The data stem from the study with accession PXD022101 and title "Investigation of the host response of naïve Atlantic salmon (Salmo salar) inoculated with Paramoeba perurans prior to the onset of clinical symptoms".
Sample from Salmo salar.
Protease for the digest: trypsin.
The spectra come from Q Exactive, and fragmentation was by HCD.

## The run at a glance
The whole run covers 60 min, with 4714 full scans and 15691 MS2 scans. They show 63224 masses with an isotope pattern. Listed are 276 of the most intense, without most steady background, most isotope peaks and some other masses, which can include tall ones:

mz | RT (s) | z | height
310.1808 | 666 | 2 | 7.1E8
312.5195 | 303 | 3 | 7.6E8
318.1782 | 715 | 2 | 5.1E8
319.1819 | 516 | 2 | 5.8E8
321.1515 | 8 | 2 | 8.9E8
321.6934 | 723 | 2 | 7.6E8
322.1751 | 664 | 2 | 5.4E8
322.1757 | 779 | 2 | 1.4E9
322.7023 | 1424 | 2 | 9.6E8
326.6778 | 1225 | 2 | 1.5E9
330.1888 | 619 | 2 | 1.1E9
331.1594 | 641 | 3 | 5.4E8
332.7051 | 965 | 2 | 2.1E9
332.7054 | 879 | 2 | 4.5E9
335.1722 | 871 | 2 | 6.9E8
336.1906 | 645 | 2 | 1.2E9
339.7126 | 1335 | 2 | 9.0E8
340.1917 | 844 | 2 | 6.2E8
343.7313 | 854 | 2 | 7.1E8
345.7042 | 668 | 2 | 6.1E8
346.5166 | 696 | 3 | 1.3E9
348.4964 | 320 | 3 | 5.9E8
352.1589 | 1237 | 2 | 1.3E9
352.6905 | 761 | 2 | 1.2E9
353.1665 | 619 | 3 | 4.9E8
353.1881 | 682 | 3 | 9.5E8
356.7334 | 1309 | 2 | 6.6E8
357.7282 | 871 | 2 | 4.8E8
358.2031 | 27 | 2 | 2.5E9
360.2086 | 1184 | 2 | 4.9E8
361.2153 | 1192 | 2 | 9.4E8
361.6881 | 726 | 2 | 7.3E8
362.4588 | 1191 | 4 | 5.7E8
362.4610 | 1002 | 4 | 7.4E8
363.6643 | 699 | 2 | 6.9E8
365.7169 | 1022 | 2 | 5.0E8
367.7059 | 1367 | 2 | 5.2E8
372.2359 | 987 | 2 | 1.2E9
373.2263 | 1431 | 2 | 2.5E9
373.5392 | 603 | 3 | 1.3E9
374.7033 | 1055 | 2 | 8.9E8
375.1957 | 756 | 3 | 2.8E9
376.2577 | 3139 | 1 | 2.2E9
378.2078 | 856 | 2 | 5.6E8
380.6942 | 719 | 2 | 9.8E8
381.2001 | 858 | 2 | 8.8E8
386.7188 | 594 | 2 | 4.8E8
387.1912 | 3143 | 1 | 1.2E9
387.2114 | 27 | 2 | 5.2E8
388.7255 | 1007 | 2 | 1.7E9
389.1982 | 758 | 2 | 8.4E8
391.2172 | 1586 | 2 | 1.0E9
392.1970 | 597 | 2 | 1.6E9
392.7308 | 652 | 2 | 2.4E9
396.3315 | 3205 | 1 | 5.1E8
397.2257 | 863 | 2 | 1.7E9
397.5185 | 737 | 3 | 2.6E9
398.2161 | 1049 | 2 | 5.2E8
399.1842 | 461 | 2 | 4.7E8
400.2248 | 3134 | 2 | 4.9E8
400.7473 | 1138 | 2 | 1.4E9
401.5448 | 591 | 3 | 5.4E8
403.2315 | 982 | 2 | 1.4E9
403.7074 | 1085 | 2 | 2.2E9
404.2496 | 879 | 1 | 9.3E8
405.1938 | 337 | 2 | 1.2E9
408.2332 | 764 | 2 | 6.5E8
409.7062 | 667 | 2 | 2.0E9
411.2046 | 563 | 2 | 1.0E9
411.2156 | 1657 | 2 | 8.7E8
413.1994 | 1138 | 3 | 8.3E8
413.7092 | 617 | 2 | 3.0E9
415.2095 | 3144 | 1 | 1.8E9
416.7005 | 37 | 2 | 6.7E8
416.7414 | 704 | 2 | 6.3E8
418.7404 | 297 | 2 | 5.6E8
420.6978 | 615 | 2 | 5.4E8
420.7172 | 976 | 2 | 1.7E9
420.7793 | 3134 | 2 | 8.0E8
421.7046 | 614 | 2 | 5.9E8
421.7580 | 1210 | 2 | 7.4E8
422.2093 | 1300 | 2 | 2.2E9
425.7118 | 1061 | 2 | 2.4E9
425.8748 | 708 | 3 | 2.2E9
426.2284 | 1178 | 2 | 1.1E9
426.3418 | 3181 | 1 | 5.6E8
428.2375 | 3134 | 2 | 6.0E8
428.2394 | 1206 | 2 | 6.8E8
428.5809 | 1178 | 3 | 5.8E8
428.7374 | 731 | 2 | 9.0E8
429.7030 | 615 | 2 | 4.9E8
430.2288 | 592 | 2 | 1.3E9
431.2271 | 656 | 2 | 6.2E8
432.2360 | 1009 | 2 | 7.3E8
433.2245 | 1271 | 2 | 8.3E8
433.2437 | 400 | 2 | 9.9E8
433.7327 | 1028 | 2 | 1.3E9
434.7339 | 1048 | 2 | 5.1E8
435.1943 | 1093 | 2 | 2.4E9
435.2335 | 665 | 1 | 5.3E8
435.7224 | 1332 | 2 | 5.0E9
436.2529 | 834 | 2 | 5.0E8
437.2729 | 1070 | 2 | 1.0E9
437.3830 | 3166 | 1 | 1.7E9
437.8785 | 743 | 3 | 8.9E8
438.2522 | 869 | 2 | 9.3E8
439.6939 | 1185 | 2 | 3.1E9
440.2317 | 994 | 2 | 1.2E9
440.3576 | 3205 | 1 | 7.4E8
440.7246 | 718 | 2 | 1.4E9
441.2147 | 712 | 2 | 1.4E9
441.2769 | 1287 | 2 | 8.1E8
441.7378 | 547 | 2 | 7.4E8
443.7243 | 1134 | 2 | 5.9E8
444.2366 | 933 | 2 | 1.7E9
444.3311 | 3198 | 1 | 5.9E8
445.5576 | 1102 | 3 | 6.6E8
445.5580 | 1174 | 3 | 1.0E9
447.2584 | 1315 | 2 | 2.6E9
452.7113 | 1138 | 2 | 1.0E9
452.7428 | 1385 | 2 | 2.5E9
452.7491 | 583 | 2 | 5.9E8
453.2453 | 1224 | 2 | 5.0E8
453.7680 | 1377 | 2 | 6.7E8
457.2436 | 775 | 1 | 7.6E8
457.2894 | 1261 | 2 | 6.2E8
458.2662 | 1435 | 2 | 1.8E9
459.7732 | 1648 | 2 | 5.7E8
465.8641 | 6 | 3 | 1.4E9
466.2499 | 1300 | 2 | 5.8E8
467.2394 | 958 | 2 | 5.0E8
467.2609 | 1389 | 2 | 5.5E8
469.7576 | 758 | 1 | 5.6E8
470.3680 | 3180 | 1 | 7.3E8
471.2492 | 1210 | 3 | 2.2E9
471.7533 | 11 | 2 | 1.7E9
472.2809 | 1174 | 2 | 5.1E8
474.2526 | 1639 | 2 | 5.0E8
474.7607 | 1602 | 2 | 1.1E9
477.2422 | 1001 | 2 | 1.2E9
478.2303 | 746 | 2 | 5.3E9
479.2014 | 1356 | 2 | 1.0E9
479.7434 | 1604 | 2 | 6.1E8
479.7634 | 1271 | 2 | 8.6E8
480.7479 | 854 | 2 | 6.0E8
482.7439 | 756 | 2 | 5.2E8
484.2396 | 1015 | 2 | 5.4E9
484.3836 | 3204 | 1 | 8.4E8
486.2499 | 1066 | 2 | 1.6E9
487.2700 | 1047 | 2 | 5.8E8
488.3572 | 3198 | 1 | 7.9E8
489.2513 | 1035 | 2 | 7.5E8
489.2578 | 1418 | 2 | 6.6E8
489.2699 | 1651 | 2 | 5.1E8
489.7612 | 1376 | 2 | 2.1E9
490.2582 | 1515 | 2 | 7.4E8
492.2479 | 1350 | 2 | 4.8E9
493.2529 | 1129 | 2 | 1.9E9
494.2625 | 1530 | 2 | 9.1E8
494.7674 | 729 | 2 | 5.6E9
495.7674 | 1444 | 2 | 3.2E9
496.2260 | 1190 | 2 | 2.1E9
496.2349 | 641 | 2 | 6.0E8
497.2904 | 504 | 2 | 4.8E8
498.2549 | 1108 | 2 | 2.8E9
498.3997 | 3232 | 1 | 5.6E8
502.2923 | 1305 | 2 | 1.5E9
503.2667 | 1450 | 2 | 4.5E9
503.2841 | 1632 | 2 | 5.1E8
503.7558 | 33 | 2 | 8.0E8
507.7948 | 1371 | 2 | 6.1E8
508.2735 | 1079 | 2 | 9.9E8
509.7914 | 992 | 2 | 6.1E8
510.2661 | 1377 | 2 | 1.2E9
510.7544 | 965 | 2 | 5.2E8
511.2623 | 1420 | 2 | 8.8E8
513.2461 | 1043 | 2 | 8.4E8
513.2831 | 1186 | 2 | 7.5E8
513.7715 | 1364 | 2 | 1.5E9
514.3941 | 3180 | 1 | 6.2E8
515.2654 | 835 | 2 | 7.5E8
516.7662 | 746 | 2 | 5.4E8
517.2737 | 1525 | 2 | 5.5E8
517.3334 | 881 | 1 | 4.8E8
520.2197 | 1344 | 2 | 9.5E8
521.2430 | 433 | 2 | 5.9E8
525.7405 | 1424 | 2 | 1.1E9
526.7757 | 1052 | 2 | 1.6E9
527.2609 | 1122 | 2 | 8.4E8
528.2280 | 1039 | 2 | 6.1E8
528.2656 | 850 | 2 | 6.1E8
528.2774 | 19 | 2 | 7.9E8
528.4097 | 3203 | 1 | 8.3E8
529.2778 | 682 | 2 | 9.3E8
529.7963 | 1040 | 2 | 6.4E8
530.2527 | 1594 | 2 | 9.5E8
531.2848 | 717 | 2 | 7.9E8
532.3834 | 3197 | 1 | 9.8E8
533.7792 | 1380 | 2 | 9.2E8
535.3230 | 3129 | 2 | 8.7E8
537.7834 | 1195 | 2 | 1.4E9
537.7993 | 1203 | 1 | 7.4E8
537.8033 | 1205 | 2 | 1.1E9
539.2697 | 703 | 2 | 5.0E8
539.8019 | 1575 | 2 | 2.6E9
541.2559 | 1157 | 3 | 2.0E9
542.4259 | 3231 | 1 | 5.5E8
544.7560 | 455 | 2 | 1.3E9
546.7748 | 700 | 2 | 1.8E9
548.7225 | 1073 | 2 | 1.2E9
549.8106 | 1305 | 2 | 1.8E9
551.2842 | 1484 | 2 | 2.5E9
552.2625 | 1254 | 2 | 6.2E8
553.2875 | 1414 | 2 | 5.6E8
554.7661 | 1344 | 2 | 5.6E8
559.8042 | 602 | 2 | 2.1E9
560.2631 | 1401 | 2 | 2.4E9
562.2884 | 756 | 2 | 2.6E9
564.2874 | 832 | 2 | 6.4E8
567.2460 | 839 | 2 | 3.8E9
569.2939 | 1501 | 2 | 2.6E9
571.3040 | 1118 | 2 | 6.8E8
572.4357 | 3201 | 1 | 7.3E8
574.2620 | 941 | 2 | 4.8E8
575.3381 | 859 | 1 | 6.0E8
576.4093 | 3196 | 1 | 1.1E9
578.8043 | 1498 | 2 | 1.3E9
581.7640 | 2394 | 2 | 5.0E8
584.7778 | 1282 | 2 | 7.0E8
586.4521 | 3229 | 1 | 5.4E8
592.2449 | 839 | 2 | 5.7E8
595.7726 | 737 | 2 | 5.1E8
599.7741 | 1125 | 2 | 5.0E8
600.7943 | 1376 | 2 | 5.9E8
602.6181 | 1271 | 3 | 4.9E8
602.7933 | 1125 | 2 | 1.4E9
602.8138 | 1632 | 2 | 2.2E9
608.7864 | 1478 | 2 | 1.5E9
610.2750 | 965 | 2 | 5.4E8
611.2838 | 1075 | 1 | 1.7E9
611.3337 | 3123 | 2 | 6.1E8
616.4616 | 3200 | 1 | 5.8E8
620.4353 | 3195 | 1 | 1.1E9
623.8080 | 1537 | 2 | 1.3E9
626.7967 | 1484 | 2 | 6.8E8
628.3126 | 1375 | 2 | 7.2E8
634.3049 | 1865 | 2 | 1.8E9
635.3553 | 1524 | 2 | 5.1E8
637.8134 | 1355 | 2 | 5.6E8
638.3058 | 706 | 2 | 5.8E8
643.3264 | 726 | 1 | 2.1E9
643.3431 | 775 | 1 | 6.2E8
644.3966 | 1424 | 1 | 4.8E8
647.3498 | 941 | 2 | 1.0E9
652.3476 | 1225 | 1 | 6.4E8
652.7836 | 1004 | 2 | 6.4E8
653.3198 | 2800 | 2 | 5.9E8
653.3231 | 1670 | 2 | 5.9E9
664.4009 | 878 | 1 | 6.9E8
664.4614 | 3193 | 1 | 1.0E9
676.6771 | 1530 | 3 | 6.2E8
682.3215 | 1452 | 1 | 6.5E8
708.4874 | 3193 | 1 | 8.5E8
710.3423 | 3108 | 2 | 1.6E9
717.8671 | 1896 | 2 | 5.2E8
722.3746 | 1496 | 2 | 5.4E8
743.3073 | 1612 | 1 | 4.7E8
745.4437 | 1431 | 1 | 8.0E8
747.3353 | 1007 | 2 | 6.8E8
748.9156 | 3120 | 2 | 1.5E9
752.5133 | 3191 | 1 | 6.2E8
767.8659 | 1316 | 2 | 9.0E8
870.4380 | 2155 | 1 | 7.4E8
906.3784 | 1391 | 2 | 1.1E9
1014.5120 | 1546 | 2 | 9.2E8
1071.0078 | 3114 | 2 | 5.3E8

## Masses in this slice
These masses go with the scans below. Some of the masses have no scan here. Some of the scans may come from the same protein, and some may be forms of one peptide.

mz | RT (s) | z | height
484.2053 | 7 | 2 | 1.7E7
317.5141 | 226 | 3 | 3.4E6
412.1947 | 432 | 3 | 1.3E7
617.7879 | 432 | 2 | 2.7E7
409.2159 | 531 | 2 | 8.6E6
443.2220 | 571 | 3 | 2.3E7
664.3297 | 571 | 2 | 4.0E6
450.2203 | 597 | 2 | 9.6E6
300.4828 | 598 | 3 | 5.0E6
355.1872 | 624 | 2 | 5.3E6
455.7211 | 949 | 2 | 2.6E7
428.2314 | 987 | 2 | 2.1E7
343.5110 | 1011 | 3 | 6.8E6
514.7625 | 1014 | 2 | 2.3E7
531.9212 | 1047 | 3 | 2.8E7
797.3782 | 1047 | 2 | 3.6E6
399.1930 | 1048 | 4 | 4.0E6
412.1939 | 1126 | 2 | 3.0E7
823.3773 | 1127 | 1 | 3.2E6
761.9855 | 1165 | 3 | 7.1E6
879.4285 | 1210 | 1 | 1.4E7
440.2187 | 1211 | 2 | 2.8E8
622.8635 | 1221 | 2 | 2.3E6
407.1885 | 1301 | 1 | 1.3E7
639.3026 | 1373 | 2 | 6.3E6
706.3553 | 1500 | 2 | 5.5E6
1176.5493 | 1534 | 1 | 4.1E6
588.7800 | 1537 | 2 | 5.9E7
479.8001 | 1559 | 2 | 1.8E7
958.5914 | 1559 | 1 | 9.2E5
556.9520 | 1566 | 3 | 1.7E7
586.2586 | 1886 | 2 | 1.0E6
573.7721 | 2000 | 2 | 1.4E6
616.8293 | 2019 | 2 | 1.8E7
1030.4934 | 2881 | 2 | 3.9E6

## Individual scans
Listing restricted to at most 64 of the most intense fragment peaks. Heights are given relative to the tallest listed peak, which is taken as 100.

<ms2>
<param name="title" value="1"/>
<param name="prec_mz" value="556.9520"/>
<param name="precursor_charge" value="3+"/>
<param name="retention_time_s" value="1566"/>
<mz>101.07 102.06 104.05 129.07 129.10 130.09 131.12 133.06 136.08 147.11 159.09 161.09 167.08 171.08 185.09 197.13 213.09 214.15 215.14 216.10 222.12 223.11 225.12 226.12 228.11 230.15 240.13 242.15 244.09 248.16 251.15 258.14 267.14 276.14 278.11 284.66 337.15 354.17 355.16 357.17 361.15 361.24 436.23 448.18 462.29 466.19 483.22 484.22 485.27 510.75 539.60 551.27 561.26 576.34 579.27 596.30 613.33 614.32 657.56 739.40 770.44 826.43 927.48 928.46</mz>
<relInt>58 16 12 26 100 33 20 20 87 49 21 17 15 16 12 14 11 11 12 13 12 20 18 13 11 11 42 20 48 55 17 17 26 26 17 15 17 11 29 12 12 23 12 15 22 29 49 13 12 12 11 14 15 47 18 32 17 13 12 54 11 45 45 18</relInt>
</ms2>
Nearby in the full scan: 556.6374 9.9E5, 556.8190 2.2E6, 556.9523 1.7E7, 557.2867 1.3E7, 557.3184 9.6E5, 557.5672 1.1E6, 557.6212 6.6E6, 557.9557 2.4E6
Proposed sequence: EKDQLQTSYNTLTK
ID confidence: near certain
From: C-type lectin domain family 4 member M isoform X1 (LOC123741583, A0ABM3EGV6)
Peak annotations: imm(Q) = 101.07; a1 = 102.06; y1-H2O = 129.10; y1-NH3 = 130.09; imm(Y) = 136.08; y1 = 147.11; TL-H2O internal = 197.13; QL-CO internal = 214.15; TL internal = 215.14; NT internal = 216.10; a2 = 230.15; b2-H2O = 240.13; QL internal = 242.15; DQ internal = 244.09; y2 = 248.16; b2 = 258.14; YN internal = 278.11; b3-H2O = 355.16; DQL internal = 357.17; y3 = 361.24; y4 = 462.29; TSYN internal = 466.19; b4-H2O = 483.22; prec-NH3 3+ = 551.27; y5 = 576.34; b5-H2O = 596.30; b5 = 614.32; y6 = 739.40; y7 = 826.43; y8 = 927.48

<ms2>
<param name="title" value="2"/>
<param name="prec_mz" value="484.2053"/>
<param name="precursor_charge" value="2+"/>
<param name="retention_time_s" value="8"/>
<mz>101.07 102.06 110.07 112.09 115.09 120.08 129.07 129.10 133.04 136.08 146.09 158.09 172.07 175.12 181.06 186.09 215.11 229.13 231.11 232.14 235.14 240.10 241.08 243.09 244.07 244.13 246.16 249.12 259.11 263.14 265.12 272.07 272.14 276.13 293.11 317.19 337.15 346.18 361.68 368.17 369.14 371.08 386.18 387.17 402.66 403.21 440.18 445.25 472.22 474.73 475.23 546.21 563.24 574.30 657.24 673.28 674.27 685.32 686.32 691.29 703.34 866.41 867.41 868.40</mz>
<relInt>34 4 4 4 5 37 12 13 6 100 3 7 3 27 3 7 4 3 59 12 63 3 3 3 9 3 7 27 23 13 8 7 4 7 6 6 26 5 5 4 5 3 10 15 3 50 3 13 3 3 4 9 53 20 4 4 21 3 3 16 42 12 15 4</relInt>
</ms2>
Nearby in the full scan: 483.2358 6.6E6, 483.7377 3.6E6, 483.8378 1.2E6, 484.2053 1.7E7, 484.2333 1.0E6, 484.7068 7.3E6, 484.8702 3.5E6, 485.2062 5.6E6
Proposed sequence: EFQC(+57.02)GNGR
ID confidence: near certain
From: Complement component C6 (CO6, C0H9G0)
Peak annotations: imm(Q) = 101.07; a1 = 102.06; imm(R-NH3) = 112.09; imm(F) = 120.08; imm(C(cam)) = 133.04; y1-NH3 = 158.09; y1 = 175.12; y2-NH3 = 215.11; y2 = 232.14; a2 = 249.12; b2-H2O = 259.11; y3 = 346.18; y4-NH3 = 386.18; b3-H2O = 387.17; y4 = 403.21; y5-NH3 = 546.21; y5 = 563.24; y6-NH3 = 674.27; y6 = 691.29

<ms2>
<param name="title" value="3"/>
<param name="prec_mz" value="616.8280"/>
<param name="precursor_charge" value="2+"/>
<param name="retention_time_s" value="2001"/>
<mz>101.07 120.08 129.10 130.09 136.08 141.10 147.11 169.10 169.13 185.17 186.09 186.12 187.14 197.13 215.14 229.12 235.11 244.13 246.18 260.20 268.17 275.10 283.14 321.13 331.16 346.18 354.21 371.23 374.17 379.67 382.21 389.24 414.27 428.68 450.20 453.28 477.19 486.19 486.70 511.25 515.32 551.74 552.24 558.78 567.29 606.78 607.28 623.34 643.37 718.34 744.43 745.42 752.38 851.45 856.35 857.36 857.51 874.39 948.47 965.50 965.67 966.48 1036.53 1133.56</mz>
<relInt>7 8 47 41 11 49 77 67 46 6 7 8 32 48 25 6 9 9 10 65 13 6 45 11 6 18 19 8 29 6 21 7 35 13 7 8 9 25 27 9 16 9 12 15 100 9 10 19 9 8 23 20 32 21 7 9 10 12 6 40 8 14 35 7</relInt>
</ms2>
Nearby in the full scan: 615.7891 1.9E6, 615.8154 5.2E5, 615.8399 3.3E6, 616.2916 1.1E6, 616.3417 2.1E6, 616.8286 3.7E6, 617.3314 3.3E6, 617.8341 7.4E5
Proposed sequence: VPANVESFEIK
ID confidence: near certain
From: Complement component C6 (CO6, C0H9G0)
Peak annotations: imm(F) = 120.08; y1-H2O = 129.10; y1-NH3 = 130.09; PA-CO internal = 141.10; y1 = 147.11; PA internal = 169.10; a2 = 169.13; AN internal = 186.09; b2 = 197.13; VE internal = 229.12; SF internal = 235.11; y2 = 260.20; b3 = 268.17; PAN internal = 283.14; a4 = 354.21; y3-H2O = 371.23; b4 = 382.21; y3 = 389.24; PANVE internal = 511.25; y10-NH3 2+ = 558.78; y10 2+ = 567.29; y5 = 623.34; y6 = 752.38; y7 = 851.45; y8-NH3 = 948.47; y8 = 965.50; y9 = 1036.53

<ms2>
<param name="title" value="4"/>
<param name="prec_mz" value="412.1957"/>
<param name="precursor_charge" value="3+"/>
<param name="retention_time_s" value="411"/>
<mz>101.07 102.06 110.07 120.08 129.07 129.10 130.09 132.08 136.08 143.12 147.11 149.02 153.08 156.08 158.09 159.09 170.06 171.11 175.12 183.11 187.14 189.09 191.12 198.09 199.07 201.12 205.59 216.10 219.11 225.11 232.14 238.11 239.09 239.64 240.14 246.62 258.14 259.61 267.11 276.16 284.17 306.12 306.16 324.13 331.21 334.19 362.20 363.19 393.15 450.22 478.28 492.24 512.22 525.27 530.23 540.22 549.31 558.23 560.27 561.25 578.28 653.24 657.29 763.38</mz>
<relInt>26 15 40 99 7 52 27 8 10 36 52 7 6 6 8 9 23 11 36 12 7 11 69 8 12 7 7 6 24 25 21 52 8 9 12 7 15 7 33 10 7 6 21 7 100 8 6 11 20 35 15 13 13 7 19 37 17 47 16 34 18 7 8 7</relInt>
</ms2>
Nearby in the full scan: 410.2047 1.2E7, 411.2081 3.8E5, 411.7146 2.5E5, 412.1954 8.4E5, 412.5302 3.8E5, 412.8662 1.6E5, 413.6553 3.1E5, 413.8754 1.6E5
Proposed sequence: HEGSFVQSSEK
ID confidence: near certain
From: Complement component C6 (CO6, C0H9G0)
Peak annotations: imm(Q) = 101.07; imm(E) = 102.06; imm(H) = 110.07; imm(F) = 120.08; y1-H2O = 129.10; y1-NH3 = 130.09; y1 = 147.11; y2-H2O = 258.14; b2 = 267.11; y2 = 276.16; b3-H2O = 306.12; b3 = 324.13; y3 = 363.19; b4-H2O = 393.15; y4 = 450.22; a5 = 530.23; b5-H2O = 540.22; b5 = 558.23; y5-H2O = 560.27; y5-NH3 = 561.25; y5 = 578.28; b6 = 657.29

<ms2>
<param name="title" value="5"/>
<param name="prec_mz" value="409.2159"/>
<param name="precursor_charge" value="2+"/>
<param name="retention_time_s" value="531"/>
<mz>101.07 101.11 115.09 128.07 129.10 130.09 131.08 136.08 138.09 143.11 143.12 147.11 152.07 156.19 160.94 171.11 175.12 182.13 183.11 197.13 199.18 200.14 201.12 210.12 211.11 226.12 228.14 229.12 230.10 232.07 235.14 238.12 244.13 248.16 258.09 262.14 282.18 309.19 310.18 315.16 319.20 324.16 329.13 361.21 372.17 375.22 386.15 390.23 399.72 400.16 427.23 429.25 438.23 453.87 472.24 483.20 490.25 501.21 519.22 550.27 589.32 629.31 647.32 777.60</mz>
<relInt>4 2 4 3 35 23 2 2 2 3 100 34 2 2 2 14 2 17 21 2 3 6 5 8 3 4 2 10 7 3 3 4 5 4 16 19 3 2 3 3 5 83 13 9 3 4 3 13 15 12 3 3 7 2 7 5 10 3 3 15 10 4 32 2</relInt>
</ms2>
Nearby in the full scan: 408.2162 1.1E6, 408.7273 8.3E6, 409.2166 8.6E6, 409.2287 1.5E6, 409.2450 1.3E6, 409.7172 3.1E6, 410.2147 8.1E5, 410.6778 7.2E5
Proposed sequence: GIPC(+57.02)AATK
ID confidence: near certain
From: Complement component C6 (CO6, C0H9G0)
Peak annotations: imm(K) = 101.11; y1-H2O = 129.10; y1-NH3 = 130.09; a2 = 143.12; y1 = 147.11; b2 = 171.11; AAT-H2O internal = 226.12; PC(+57.02)-CO internal = 230.10; C(+57.02)A internal = 232.07; AAT internal = 244.13; y2 = 248.16; PC(+57.02) internal = 258.09; y6-H2O 2+ = 315.16; y3 = 319.20; y6 2+ = 324.16; PC(+57.02)A internal = 329.13; y4 = 390.23; PC(+57.02)AA internal = 400.16; PC(+57.02)AAT internal = 501.21; y5 = 550.27; y6-H2O = 629.31; y6 = 647.32

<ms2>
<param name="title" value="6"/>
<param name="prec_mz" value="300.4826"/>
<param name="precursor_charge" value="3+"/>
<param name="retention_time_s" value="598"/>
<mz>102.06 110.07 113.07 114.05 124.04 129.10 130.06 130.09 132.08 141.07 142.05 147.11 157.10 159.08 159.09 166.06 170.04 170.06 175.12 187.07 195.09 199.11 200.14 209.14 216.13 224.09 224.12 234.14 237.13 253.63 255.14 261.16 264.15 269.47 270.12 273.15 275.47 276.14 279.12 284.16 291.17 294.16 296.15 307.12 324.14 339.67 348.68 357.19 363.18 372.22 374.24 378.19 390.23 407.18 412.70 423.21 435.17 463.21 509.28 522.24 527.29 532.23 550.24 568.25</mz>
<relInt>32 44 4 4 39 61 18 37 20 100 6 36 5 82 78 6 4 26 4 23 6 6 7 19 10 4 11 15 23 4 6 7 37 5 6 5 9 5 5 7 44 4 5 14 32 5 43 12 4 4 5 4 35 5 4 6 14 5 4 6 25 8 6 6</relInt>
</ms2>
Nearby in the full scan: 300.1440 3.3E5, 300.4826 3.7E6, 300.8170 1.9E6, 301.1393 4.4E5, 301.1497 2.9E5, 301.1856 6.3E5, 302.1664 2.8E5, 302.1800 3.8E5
Proposed sequence: GEWHVGSK
ID confidence: near certain
From: Complement component C6 (CO6, C0H9G0)
Peak annotations: imm(E) = 102.06; imm(H) = 110.07; y1-H2O = 129.10; y1-NH3 = 130.09; y1 = 147.11; VG internal = 157.10; a2 = 159.08; imm(W) = 159.09; b2 = 187.07; HV-CO internal = 209.14; y2-H2O = 216.13; y2 = 234.14; HV internal = 237.13; y5-H2O 2+ = 255.14; y5 2+ = 264.15; y3-H2O = 273.15; y3 = 291.17; HVG internal = 294.16; WH-CO internal = 296.15; WH internal = 324.14; y6-NH3 2+ = 348.68; y6 2+ = 357.19; y4-H2O = 372.22; y4 = 390.23; y7-H2O 2+ = 412.70; WHV internal = 423.21; y5-H2O = 509.28; y5 = 527.29

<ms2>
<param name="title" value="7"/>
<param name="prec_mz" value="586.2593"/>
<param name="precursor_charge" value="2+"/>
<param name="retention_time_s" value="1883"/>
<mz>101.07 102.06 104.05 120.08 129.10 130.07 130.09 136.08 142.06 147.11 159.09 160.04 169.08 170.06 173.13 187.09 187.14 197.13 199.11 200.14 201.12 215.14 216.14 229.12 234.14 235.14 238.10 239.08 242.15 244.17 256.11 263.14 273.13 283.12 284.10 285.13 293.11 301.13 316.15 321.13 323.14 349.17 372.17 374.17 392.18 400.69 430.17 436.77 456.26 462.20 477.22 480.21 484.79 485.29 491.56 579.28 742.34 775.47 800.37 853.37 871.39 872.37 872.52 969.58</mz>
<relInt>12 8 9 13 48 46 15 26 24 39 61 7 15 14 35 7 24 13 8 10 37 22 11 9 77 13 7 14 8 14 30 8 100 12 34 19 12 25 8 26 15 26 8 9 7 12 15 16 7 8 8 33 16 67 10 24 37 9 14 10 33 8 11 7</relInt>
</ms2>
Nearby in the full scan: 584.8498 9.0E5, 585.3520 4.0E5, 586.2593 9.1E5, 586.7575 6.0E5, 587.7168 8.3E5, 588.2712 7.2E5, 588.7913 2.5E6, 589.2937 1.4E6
Proposed sequence: NWEYVMDSK
ID confidence: near certain
From: Neuropilin (LOC106575102, A0A1S3MUC5)
Peak annotations: imm(E) = 102.06; imm(M) = 104.05; y1-H2O = 129.10; y1-NH3 = 130.09; imm(Y) = 136.08; y1 = 147.11; imm(W) = 159.09; y2-H2O = 216.14; y2 = 234.14; YV-CO internal = 235.14; YV internal = 263.14; a2 = 273.13; b2-H2O = 283.12; b2-NH3 = 284.10; EY internal = 293.11; b2 = 301.13; y3 = 349.17; EYV-H2O internal = 374.17; EYV internal = 392.18; b3 = 430.17; y4-H2O = 462.20; y4 = 480.21; y5 = 579.28; y6 = 742.34; y7-H2O = 853.37; y7 = 871.39

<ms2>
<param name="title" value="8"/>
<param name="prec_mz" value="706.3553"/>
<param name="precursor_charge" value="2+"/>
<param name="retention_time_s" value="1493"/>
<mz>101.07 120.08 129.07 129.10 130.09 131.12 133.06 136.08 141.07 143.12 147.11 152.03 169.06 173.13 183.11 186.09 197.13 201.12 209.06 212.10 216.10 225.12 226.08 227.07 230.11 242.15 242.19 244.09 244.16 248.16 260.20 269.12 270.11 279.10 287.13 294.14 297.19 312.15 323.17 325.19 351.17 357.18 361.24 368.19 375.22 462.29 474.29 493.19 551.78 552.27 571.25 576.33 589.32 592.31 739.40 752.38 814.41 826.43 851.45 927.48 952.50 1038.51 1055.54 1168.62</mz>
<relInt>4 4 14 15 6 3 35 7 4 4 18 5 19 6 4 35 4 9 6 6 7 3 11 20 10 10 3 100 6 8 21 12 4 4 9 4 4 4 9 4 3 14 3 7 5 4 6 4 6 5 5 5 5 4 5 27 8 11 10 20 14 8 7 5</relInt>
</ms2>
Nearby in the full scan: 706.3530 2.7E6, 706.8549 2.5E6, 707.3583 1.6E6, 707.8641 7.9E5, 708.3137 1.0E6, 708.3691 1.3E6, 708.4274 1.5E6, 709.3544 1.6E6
Compared with scan 1, the neutral mass is about 257.14 Da lighter. Recurring here: scan 1's y1, y2, y3, y4, y5, y6, y7 and y8. Moved by the same mass: scan 1's b5 to 357.18 (b3 here).
Proposed sequence: DQLQTSYNTLTK
ID confidence: likely
Other candidates: DQLQTSYNTITK, long shot
The sequence fits with Ile and with Leu.
From: C-type lectin domain family 4 member M isoform X1 (LOC123741583, A0ABM3EGV6)
Peak annotations for the leading candidate: imm(Q) = 101.07; y1-H2O = 129.10; y1-NH3 = 130.09; imm(Y) = 136.08; y1 = 147.11; a2 = 216.10; b2-H2O = 226.08; b2-NH3 = 227.07; b2 = 244.09; y2 = 248.16; b3 = 357.18; y3 = 361.24; y4 = 462.29; y5 = 576.33; y6 = 739.40; y7 = 826.43; y8 = 927.48; y9-NH3 = 1038.51; y9 = 1055.54; y10 = 1168.62

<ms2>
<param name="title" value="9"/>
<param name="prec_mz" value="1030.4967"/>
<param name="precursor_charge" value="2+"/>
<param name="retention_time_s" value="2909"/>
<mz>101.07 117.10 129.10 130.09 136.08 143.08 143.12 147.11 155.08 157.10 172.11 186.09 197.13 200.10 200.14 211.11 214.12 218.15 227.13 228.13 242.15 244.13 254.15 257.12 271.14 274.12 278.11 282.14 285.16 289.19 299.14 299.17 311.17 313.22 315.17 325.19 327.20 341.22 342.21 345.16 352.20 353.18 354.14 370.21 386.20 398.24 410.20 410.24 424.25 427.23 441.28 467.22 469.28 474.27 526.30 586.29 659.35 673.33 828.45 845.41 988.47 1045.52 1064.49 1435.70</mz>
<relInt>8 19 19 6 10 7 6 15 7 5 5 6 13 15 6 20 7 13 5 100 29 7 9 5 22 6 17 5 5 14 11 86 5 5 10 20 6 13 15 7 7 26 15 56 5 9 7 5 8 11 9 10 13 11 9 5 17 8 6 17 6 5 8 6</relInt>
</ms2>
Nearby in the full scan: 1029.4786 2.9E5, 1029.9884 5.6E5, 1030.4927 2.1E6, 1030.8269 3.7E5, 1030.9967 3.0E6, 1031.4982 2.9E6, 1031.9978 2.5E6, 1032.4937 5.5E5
Proposed sequence: unassigned

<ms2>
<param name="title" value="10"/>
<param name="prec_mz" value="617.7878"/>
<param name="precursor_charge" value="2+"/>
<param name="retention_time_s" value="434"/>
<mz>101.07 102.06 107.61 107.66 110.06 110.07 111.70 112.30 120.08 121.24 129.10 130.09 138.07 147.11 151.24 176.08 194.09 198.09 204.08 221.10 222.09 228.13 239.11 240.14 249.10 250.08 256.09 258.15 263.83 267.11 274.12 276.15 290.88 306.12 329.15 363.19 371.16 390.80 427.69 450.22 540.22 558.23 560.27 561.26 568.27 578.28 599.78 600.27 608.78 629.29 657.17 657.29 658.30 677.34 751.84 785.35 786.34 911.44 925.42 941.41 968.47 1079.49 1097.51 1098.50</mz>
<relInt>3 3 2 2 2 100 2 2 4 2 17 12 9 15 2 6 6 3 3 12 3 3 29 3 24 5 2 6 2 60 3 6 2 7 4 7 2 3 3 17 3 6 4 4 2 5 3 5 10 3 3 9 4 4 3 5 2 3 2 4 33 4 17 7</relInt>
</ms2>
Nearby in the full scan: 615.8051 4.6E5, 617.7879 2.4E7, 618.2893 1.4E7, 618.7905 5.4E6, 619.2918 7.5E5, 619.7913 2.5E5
The same neutral mass as scan 4, at another charge and at about the same time. Recurring here: scan 4's b2, b5, b6, y1, y2, y3, y4 and y5.
Proposed sequence: HEGSFVQSSEK
ID confidence: near certain
From: Complement component C6 (CO6, C0H9G0)
Peak annotations: imm(Q) = 101.07; imm(E) = 102.06; imm(H) = 110.07; imm(F) = 120.08; y1-H2O = 129.10; y1-NH3 = 130.09; y1 = 147.11; VQ internal = 228.13; a2 = 239.11; b2-H2O = 249.10; y2-H2O = 258.15; b2 = 267.11; y2 = 276.15; b3-H2O = 306.12; b6 2+ = 329.15; y3 = 363.19; b8-H2O 2+ = 427.69; y4 = 450.22; b5-H2O = 540.22; b5 = 558.23; y5-H2O = 560.27; y5 = 578.28; prec-H2O 2+ = 608.78; b6 = 657.29; y6 = 677.34; b7 = 785.35; y8 = 911.44; b9-H2O = 941.41; y9 = 968.47; y10-H2O = 1079.49; y10 = 1097.51

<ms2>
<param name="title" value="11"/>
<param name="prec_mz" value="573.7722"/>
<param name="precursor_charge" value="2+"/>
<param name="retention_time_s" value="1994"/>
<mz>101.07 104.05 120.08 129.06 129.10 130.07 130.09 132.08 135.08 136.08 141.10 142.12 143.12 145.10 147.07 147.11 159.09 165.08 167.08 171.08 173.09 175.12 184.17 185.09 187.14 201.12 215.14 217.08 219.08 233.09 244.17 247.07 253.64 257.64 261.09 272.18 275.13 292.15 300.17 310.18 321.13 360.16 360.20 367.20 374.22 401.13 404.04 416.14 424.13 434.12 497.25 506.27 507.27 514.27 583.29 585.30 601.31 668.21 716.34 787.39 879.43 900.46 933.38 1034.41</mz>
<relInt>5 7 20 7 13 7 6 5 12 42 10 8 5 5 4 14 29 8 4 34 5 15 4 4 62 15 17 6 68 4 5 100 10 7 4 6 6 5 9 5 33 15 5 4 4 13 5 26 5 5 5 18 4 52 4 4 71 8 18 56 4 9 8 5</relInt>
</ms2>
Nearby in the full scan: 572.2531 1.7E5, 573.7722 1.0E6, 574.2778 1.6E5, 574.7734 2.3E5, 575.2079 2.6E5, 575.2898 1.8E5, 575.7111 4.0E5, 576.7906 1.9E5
Proposed sequence: DMLWSPGNAR
ID confidence: near certain
From: Neuropilin (LOC106575102, A0A1S3MUC5)
Peak annotations: imm(M) = 104.05; imm(W) = 159.09; SP-H2O internal = 167.08; y1 = 175.12; SP internal = 185.09; a2 = 219.08; b2 = 247.07; y5 2+ = 257.64; LW-CO internal = 272.18; y6-H2O 2+ = 292.15; LW internal = 300.17; b3 = 360.16; y3 = 360.20; y5-NH3 = 497.25; y5 = 514.27; y6-H2O = 583.29; y6 = 601.31; y7 = 787.39

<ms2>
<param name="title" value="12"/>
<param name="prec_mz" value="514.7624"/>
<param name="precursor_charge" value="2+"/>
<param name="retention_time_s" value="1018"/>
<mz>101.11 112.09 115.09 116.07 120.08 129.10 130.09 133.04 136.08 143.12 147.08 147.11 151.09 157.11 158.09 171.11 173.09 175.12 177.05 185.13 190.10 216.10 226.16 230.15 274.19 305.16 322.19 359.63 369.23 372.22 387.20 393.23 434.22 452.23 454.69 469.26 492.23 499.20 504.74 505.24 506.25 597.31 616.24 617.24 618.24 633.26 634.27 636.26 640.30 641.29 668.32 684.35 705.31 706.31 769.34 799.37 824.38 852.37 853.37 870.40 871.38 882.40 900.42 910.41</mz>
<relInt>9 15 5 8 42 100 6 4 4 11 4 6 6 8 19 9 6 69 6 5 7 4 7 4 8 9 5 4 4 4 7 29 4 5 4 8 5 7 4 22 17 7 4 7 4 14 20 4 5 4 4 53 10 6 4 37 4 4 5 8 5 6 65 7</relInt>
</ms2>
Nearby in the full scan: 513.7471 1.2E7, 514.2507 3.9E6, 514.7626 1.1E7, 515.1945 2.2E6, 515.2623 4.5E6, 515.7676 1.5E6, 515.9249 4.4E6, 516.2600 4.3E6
Proposed sequence: KTDSQFFR
ID confidence: near certain
From: Complement component C6 (CO6, C0H9G0)
Peak annotations: a1 = 101.11; imm(R-NH3) = 112.09; imm(F) = 120.08; y1-H2O = 157.11; y1-NH3 = 158.09; y1 = 175.12; SQ internal = 216.10; b2 = 230.15; y2-NH3 = 305.16; y2 = 322.19; y3-NH3 = 452.23; y3 = 469.26; prec-NH3 2+ = 506.25; y4 = 597.31; y5 = 684.35; y6 = 799.37; y7 = 900.42

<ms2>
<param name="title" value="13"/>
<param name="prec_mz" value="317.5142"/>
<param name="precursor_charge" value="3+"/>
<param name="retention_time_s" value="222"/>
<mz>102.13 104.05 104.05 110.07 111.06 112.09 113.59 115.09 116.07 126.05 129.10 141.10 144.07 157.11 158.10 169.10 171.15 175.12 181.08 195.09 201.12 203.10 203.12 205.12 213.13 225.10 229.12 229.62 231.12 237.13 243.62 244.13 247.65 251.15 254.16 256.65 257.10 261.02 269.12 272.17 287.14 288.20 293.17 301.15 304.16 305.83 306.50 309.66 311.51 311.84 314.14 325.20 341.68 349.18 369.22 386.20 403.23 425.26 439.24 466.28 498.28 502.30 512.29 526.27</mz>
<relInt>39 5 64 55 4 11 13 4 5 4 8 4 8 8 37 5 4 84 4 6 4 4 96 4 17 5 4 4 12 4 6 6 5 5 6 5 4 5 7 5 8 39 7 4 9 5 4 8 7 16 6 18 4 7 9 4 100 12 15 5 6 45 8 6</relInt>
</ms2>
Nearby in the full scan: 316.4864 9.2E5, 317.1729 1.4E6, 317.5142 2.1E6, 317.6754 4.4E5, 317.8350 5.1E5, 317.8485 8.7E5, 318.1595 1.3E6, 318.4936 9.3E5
Proposed sequence: RPANSHLR
ID confidence: near certain
From: Complement component C6 (CO6, C0H9G0)
Peak annotations: imm(H) = 110.07; imm(R-NH3) = 112.09; y1-H2O = 157.11; y1 = 175.12; y3 2+ = 213.13; b2-NH3 = 237.13; y4-H2O 2+ = 247.65; b2 = 254.16; y4 2+ = 256.65; y2 = 288.20; prec-H2O 3+ = 311.51; prec-NH3 3+ = 311.84; b3 = 325.20; y3 = 425.26; b4 = 439.24; a5 = 498.28; b5 = 526.27

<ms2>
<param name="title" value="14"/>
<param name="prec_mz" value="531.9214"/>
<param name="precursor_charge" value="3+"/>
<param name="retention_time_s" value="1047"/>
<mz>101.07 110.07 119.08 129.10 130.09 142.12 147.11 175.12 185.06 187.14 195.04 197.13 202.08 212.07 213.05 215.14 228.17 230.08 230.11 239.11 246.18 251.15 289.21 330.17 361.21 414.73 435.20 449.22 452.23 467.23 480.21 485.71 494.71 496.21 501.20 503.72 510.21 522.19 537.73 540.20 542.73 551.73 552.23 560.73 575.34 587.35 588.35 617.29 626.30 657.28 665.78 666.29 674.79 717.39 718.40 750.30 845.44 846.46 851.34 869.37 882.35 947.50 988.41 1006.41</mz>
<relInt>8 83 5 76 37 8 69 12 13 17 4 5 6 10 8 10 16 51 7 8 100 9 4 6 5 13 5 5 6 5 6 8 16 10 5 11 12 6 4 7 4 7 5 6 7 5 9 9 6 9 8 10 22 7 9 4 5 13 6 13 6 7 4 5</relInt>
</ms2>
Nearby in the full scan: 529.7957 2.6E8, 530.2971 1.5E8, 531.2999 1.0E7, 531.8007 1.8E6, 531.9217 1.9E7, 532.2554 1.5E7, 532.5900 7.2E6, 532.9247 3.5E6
Proposed sequence: DNLHTEGDHTLDVK
ID confidence: near certain
From: Profilin (PROF2, B5X5I8)
Peak annotations: imm(H) = 110.07; y1-H2O = 129.10; y1-NH3 = 130.09; y1 = 147.11; TL-CO internal = 187.14; TL-H2O internal = 197.13; a2 = 202.08; b2-H2O = 212.07; b2-NH3 = 213.05; TL internal = 215.14; y2-H2O = 228.17; b2 = 230.08; HT internal = 239.11; y2 = 246.18; LH internal = 251.15; TLD internal = 330.17; y3 = 361.21; a4 = 452.23; DHTL internal = 467.23; b4 = 480.21; b9-H2O 2+ = 501.20; b9 2+ = 510.21; b10-H2O 2+ = 551.73; b10-NH3 2+ = 552.23; b10 2+ = 560.73; y5 = 575.34; y11 2+ = 626.30; b12-H2O 2+ = 665.78; b12-NH3 2+ = 666.29; b12 2+ = 674.79; b7-NH3 = 750.30; b8 = 882.35

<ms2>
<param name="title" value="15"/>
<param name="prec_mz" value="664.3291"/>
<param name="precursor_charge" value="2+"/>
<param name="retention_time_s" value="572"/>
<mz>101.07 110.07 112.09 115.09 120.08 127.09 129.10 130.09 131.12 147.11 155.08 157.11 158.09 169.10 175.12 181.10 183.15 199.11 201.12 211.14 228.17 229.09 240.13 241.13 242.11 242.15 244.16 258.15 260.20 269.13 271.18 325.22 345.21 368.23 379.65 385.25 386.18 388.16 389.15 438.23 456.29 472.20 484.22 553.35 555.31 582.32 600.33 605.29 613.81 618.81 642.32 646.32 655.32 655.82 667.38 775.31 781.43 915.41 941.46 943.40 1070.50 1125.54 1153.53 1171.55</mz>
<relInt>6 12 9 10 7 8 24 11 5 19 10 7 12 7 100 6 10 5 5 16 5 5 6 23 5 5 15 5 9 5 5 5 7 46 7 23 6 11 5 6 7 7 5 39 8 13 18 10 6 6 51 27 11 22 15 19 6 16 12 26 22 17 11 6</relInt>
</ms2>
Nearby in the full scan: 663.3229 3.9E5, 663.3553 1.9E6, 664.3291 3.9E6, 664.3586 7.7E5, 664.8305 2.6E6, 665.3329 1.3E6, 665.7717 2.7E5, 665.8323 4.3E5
Proposed sequence: TREC(+57.02)NNPAPLR
ID confidence: near certain
From: Complement component C6 (CO6, C0H9G0)
Peak annotations: imm(R-NH3) = 112.09; y1-H2O = 157.11; y1-NH3 = 158.09; PA internal = 169.10; y1 = 175.12; PL-CO internal = 183.15; PL internal = 211.14; NN internal = 229.09; b2-NH3 = 241.13; b2 = 258.15; y2-NH3 = 271.18; y3-NH3 = 368.23; b6-NH3 2+ = 379.65; y3 = 385.25; b6 2+ = 388.16; y4 = 456.29; b8 2+ = 472.20; y5 = 553.35; y10-NH3 2+ = 605.29; y10 2+ = 613.81; prec-H2O 2+ = 655.32; prec-NH3 2+ = 655.82; y6 = 667.38; b6 = 775.31; y7 = 781.43; a8 = 915.41; y8 = 941.46; b8 = 943.40; y9 = 1070.50; a10 = 1125.54; b10 = 1153.53

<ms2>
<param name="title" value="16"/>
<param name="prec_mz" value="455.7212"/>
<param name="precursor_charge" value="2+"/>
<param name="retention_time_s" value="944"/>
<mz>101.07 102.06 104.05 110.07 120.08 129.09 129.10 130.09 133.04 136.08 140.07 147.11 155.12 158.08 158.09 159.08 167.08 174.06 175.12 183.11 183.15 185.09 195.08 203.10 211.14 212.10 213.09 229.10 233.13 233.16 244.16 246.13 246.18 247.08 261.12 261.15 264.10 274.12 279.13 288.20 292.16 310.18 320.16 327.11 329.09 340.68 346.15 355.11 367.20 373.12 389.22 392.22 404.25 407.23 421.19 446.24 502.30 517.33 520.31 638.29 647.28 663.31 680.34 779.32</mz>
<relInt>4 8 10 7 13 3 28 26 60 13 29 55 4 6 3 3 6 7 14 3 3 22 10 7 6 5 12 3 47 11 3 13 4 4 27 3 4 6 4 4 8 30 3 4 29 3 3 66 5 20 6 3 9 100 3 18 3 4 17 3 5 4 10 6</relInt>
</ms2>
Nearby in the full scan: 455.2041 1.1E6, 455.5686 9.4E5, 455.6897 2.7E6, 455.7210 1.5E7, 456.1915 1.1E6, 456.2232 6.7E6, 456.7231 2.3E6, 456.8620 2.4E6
Proposed sequence: ETC(+57.02)LPYK
ID confidence: very likely
From: Complement component C6 (CO6, C0H9G0)
Peak annotations: a1 = 102.06; y1-H2O = 129.10; y1-NH3 = 130.09; imm(C(cam)) = 133.04; imm(Y) = 136.08; y1 = 147.11; a2 = 203.10; b2-H2O = 213.09; y2-H2O = 292.16; y2 = 310.18; y5 2+ = 340.68; b3-H2O = 373.12; y3-H2O = 389.22; y3 = 407.23; y4-H2O = 502.30; y4 = 520.31; y5 = 680.34

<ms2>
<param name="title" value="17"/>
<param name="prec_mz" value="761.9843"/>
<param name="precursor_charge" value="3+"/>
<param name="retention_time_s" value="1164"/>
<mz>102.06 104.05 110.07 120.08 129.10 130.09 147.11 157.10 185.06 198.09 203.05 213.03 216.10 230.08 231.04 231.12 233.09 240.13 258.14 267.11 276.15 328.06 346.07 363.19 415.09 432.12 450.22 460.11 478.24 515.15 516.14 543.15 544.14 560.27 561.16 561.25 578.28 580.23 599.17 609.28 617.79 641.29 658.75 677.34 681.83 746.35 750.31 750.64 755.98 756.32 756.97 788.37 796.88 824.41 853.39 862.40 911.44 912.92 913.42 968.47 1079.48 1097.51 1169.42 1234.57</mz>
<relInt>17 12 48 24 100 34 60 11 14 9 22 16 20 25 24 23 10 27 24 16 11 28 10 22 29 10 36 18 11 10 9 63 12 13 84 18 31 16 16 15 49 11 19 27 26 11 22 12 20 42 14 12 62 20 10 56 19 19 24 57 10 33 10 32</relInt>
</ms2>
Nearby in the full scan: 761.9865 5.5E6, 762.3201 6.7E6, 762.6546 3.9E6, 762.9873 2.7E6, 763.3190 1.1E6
Relative to scan 4, this peptide measures about 1049.37 Da heavier. The peaks in common include that scan's y1, y2, y3, y4 and y5.
Proposed sequence: C(+39.99)SDNTMTEKHEGSFVQSSEK
ID confidence: likely
From: Complement component C6 (CO6, C0H9G0), if the peptide is right
Peak annotations: imm(E) = 102.06; imm(M) = 104.05; imm(H) = 110.07; imm(F) = 120.08; y1-H2O = 129.10; y1-NH3 = 130.09; y1 = 147.11; NT-H2O internal = 198.09; a2 = 203.05; b2-H2O = 213.03; NT internal = 216.10; DN internal = 230.08; b2 = 231.04; TM internal = 233.09; y2-H2O = 258.14; HE internal = 267.11; y2 = 276.15; b3-H2O = 328.06; b3 = 346.07; y3 = 363.19; a4 = 432.12; y4 = 450.22; b4 = 460.11; b5-H2O = 543.15; y5-H2O = 560.27; b5 = 561.16; y5-NH3 = 561.25; y5 = 578.28; y11 2+ = 617.79; b11 2+ = 658.75; y6 = 677.34; y12 2+ = 681.83; y13 2+ = 746.35; prec-H2O 3+ = 755.98; prec-NH3 3+ = 756.32; y14-NH3 2+ = 788.37; y14 2+ = 796.88; y7 = 824.41; y15-H2O 2+ = 853.39; y15 2+ = 862.40; y8 = 911.44; y16 2+ = 912.92; y16 2+ M+1 = 913.42; y9 = 968.47; y10 = 1097.51; y11 = 1234.57

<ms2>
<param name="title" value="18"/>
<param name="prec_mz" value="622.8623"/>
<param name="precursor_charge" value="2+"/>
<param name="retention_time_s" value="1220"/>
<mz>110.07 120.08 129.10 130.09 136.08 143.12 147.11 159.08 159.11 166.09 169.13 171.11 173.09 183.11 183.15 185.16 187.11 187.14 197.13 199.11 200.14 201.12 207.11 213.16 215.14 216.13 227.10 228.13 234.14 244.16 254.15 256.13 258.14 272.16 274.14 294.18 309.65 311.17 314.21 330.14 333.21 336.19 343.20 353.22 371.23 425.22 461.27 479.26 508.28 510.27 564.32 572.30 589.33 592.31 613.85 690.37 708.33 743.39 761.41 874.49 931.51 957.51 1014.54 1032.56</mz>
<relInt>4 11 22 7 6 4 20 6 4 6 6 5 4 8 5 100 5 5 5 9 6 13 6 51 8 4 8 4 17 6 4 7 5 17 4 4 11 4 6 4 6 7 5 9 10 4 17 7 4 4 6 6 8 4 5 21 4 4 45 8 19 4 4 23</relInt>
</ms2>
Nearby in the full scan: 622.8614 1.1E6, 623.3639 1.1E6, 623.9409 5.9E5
Proposed sequence: VLTGIATQGAVSK
ID confidence: near certain
From: Neuropilin (LOC106575102, A0A1S3MUC5)
Peak annotations: y1-H2O = 129.10; y1-NH3 = 130.09; GI-CO internal = 143.12; y1 = 147.11; TG internal = 159.08; VS-CO internal = 159.11; GI internal = 171.11; AT internal = 173.09; a2 = 185.16; VS internal = 187.11; LT-CO internal = 187.14; LT-H2O internal = 197.13; b2 = 213.16; LT internal = 215.14; y2-H2O = 216.13; GAV internal = 228.13; y2 = 234.14; LTG-H2O internal = 254.15; AVS internal = 258.14; LTG internal = 272.16; b3 = 314.21; y3 = 333.21; TGIA internal = 343.20; b4-H2O = 353.22; b4 = 371.23; y5 = 461.27; y12-H2O 2+ = 564.32; y6-NH3 = 572.30; y6 = 589.33; prec-H2O 2+ = 613.85; y7 = 690.37; y8-H2O = 743.39; y8 = 761.41; y9 = 874.49; y10 = 931.51; y11-H2O = 1014.54; y11 = 1032.56

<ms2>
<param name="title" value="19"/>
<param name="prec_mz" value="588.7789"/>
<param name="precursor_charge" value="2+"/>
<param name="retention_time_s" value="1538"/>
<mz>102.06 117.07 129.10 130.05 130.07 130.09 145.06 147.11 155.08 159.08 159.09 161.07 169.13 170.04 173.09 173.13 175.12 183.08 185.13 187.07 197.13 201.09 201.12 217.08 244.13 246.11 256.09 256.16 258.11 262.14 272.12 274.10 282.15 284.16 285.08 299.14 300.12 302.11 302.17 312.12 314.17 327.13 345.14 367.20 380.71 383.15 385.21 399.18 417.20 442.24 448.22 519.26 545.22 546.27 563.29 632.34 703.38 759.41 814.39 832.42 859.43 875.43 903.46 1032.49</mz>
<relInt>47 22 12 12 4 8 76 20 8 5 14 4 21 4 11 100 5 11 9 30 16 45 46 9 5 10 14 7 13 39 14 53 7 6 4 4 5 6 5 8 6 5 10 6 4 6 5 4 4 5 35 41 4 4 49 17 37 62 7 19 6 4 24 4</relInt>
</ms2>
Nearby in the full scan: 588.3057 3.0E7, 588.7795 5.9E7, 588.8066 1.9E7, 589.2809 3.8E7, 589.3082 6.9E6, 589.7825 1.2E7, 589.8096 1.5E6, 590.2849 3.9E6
Proposed sequence: SGEAEALAWDK
ID confidence: near certain
From: Complement component C6 (CO6, C0H9G0)
Peak annotations: imm(E) = 102.06; a2 = 117.07; y1-H2O = 129.10; y1-NH3 = 130.09; b2 = 145.06; y1 = 147.11; GE-CO internal = 159.08; imm(W) = 159.09; EA-CO internal = 173.09; EA-H2O internal = 183.08; AL internal = 185.13; GE internal = 187.07; EA internal = 201.09; y2-H2O = 244.13; a3 = 246.11; b3-H2O = 256.09; ALA internal = 256.16; y2 = 262.14; AEA internal = 272.12; b3 = 274.10; WD internal = 302.11; EAL internal = 314.17; b4-H2O = 327.13; b4 = 345.14; AEAL internal = 385.21; ALAW internal = 442.24; y3 = 448.22; y4 = 519.26; b6 = 545.22; y5 = 632.34; y6 = 703.38; y7 = 832.42; y8 = 903.46; y9 = 1032.49
Probably mixed in: SLTDPVPYGAR, 2+, precursor 588.31. Ions: y1 = 175.12; b2 = 201.12; b3 = 302.17; b4 = 417.20; y5 = 563.29; y7 = 759.41

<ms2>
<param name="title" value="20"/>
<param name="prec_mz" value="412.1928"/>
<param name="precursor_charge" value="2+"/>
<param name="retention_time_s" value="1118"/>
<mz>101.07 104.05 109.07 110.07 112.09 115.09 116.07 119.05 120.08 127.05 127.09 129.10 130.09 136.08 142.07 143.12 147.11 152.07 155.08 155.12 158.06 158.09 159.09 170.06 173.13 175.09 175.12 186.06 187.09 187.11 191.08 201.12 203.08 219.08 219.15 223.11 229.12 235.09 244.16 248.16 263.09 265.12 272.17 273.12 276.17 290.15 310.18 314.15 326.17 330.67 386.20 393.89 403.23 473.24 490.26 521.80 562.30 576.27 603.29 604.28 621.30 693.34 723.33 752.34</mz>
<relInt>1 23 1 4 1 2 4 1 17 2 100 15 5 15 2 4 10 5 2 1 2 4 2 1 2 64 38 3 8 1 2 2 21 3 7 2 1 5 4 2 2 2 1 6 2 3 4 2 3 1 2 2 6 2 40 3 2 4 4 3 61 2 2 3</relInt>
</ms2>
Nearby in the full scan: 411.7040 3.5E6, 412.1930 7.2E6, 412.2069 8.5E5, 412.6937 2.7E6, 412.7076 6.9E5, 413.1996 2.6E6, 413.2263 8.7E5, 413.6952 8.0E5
Proposed sequence: AMMSLDR
ID confidence: near certain
From: Profilin (PROF2, B5X5I8)
Peak annotations: imm(M) = 104.05; imm(R-NH3) = 112.09; y1-NH3 = 158.09; SL-CO internal = 173.13; a2 = 175.09; y1 = 175.12; MS-CO internal = 191.08; SL internal = 201.12; b2 = 203.08; MS internal = 219.08; LD internal = 229.12; MM-CO internal = 235.09; MM internal = 263.09; y2-NH3 = 273.12; y2 = 290.15; y3-NH3 = 386.20; y3 = 403.23; y4-NH3 = 473.24; y4 = 490.26; y5-H2O = 603.29; y5-NH3 = 604.28; y5 = 621.30; y6 = 752.34

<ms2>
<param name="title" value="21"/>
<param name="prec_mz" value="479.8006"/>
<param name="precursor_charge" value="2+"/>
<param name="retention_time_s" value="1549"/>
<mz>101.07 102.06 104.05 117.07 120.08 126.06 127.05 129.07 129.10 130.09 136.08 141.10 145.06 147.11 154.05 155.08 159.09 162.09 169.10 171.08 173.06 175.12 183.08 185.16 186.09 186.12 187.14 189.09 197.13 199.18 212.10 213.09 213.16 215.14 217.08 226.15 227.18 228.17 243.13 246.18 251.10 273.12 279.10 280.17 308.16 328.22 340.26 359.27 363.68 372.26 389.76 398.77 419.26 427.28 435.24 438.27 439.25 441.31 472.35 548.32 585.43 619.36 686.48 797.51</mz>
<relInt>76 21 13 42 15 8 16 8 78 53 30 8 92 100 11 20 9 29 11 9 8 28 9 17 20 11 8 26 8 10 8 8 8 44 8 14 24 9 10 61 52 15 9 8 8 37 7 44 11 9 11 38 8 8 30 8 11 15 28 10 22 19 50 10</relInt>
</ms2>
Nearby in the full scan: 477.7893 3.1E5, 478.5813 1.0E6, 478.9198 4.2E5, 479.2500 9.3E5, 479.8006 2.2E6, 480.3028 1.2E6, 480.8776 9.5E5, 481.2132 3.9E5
Proposed sequence: SGQTLIIVK
ID confidence: near certain
From: Profilin (PROF2, B5X5I8)
Peak annotations: imm(Q) = 101.07; a2 = 117.07; b2-H2O = 127.05; y1-H2O = 129.10; y1-NH3 = 130.09; b2 = 145.06; y1 = 147.11; y2-H2O = 228.17; y2 = 246.18; b3 = 273.12; TLI internal = 328.22; LII internal = 340.26; y3 = 359.27; y7-H2O 2+ = 398.77; TLII internal = 441.31; y4 = 472.35; y5 = 585.43; y6 = 686.48; y7-NH3 = 797.51

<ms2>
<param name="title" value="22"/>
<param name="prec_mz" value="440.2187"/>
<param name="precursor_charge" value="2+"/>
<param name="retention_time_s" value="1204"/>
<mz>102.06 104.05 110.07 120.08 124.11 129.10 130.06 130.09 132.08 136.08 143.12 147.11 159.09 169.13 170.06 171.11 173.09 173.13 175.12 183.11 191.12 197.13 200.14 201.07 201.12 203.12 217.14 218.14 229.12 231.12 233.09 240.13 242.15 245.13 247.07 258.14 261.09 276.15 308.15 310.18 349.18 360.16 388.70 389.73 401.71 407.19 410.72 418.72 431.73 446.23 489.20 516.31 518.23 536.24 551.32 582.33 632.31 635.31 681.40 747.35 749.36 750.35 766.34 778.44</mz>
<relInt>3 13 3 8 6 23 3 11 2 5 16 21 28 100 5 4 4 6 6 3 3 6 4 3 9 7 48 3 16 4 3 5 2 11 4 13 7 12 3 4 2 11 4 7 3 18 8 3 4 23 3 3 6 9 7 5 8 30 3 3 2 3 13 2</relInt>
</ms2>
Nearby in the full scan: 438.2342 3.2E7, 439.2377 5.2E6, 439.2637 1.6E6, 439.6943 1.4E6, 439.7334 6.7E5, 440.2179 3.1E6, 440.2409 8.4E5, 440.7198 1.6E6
Proposed sequence: LMVEMEK
ID confidence: very likely
From: creatine kinase (ckm2, B5DGP0)
Peak annotations: imm(E) = 102.06; imm(M) = 104.05; y1-H2O = 129.10; y1-NH3 = 130.09; y1 = 147.11; a2 = 217.14; b2 = 245.13; y2-H2O = 258.14; y2 = 276.15; MVE internal = 360.16; y3 = 407.19; VEME internal = 489.20; y4-H2O = 518.23; y4 = 536.24; y5 = 635.31; y6 = 766.34

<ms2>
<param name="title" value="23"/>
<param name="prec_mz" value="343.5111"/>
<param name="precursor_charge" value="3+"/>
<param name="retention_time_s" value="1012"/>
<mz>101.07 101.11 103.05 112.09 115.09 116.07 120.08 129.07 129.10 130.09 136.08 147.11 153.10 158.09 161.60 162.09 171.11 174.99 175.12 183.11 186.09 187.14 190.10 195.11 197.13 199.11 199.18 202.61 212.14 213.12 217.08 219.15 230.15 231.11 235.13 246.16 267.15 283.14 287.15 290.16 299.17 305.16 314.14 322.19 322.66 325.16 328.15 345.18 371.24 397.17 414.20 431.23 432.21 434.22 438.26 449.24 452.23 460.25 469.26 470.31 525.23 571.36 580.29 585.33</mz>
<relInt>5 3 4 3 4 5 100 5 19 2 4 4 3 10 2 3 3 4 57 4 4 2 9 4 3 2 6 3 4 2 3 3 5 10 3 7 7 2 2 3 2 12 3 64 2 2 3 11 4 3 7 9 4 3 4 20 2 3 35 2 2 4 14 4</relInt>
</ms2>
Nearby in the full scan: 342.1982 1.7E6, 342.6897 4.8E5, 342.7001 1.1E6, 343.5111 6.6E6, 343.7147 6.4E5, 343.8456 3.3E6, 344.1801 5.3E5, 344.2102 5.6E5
Same neutral mass as scan 12, at another charge and at about the same time. Shared peaks include that scan's b2, y1, y2 and y3.
Proposed sequence: KTDSQFFR
ID confidence: near certain
From: Complement component C6 (CO6, C0H9G0)
Peak annotations: imm(Q) = 101.07; a1 = 101.11; imm(R-NH3) = 112.09; imm(F) = 120.08; y1-NH3 = 158.09; y2 2+ = 161.60; y1 = 175.12; b2-H2O = 212.14; b2-NH3 = 213.12; TD internal = 217.08; b2 = 230.15; y3 2+ = 235.13; y2-NH3 = 305.16; y2 = 322.19; b3-NH3 = 328.15; b3 = 345.18; b4-H2O = 414.20; b4 = 432.21; y3-NH3 = 452.23; y3 = 469.26; y4-NH3 = 580.29

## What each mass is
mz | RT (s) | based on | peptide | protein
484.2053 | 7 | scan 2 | EFQC(+57.02)GNGR | CO6
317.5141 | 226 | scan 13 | RPANSHLR | CO6
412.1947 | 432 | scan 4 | HEGSFVQSSEK | CO6
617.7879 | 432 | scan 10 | HEGSFVQSSEK | CO6
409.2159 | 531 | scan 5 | GIPC(+57.02)AATK | CO6
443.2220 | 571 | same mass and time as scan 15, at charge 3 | TREC(+57.02)NNPAPLR | CO6
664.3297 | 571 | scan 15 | TREC(+57.02)NNPAPLR | CO6
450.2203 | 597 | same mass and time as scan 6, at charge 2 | GEWHVGSK | CO6
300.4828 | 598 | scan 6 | GEWHVGSK | CO6
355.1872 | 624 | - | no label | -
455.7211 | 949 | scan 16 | ETC(+57.02)LPYK | CO6
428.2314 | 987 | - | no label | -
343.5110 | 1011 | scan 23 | KTDSQFFR | CO6
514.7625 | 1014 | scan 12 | KTDSQFFR | CO6
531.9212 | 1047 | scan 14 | DNLHTEGDHTLDVK | PROF2
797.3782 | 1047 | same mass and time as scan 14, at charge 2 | DNLHTEGDHTLDVK | PROF2
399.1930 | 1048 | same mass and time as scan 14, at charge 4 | DNLHTEGDHTLDVK | PROF2
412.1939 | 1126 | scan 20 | AMMSLDR | PROF2
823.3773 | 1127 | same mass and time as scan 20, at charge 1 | AMMSLDR | PROF2
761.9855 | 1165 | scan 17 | C(+39.99)SDNTMTEKHEGSFVQSSEK (uncertain) | CO6, if the peptide is right
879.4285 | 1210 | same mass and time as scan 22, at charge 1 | LMVEMEK | ckm2
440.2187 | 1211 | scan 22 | LMVEMEK | ckm2
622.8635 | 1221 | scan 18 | VLTGIATQGAVSK | Neuropilin (A0A1S3MUC5)
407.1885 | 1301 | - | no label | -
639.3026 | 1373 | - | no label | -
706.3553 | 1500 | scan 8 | DQLQTSYNTLTK (I or L uncertain) | C-type lectin domain family 4 member M isoform X1 (A0ABM3EGV6)
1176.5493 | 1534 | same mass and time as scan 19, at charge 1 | SGEAEALAWDK | CO6
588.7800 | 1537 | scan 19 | SGEAEALAWDK | CO6
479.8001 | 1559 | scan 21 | SGQTLIIVK | PROF2
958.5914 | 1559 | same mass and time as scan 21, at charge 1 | SGQTLIIVK | PROF2
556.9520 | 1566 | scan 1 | EKDQLQTSYNTLTK | C-type lectin domain family 4 member M isoform X1 (A0ABM3EGV6)
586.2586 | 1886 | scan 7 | NWEYVMDSK | Neuropilin (A0A1S3MUC5)
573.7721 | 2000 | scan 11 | DMLWSPGNAR | Neuropilin (A0A1S3MUC5)
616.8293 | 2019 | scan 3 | VPANVESFEIK | CO6
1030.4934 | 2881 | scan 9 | no label | -

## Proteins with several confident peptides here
- Scans 1 and 8: 2 peptides of C-type lectin domain family 4 member M isoform X1 (LOC123741583, A0ABM3EGV6). These scans cover residues 183-194 and 223-236 of its 423 residues.
- Scans 2, 3, 4, 5, 6, 10, 12, 13, 15, 16, 19 and 23: 10 peptides of Complement component C6 (CO6, C0H9G0). These scans cover residues 143-150, 233-243, 312-319, 433-443, 453-463, 500-507, 590-600, 653-660, 782-789 and 796-802 of its 940 residues. Scan 17 may belong here too.
- Scans 7, 11 and 18: 3 peptides of Neuropilin (LOC106575102, A0A1S3MUC5). These scans cover residues 338-350, 457-466 and 534-542 of its 933 residues.
- Scans 14, 20 and 21: 3 peptides of Profilin (PROF2, B5X5I8). These scans cover residues 52-58, 78-91 and 109-117 of its 143 residues.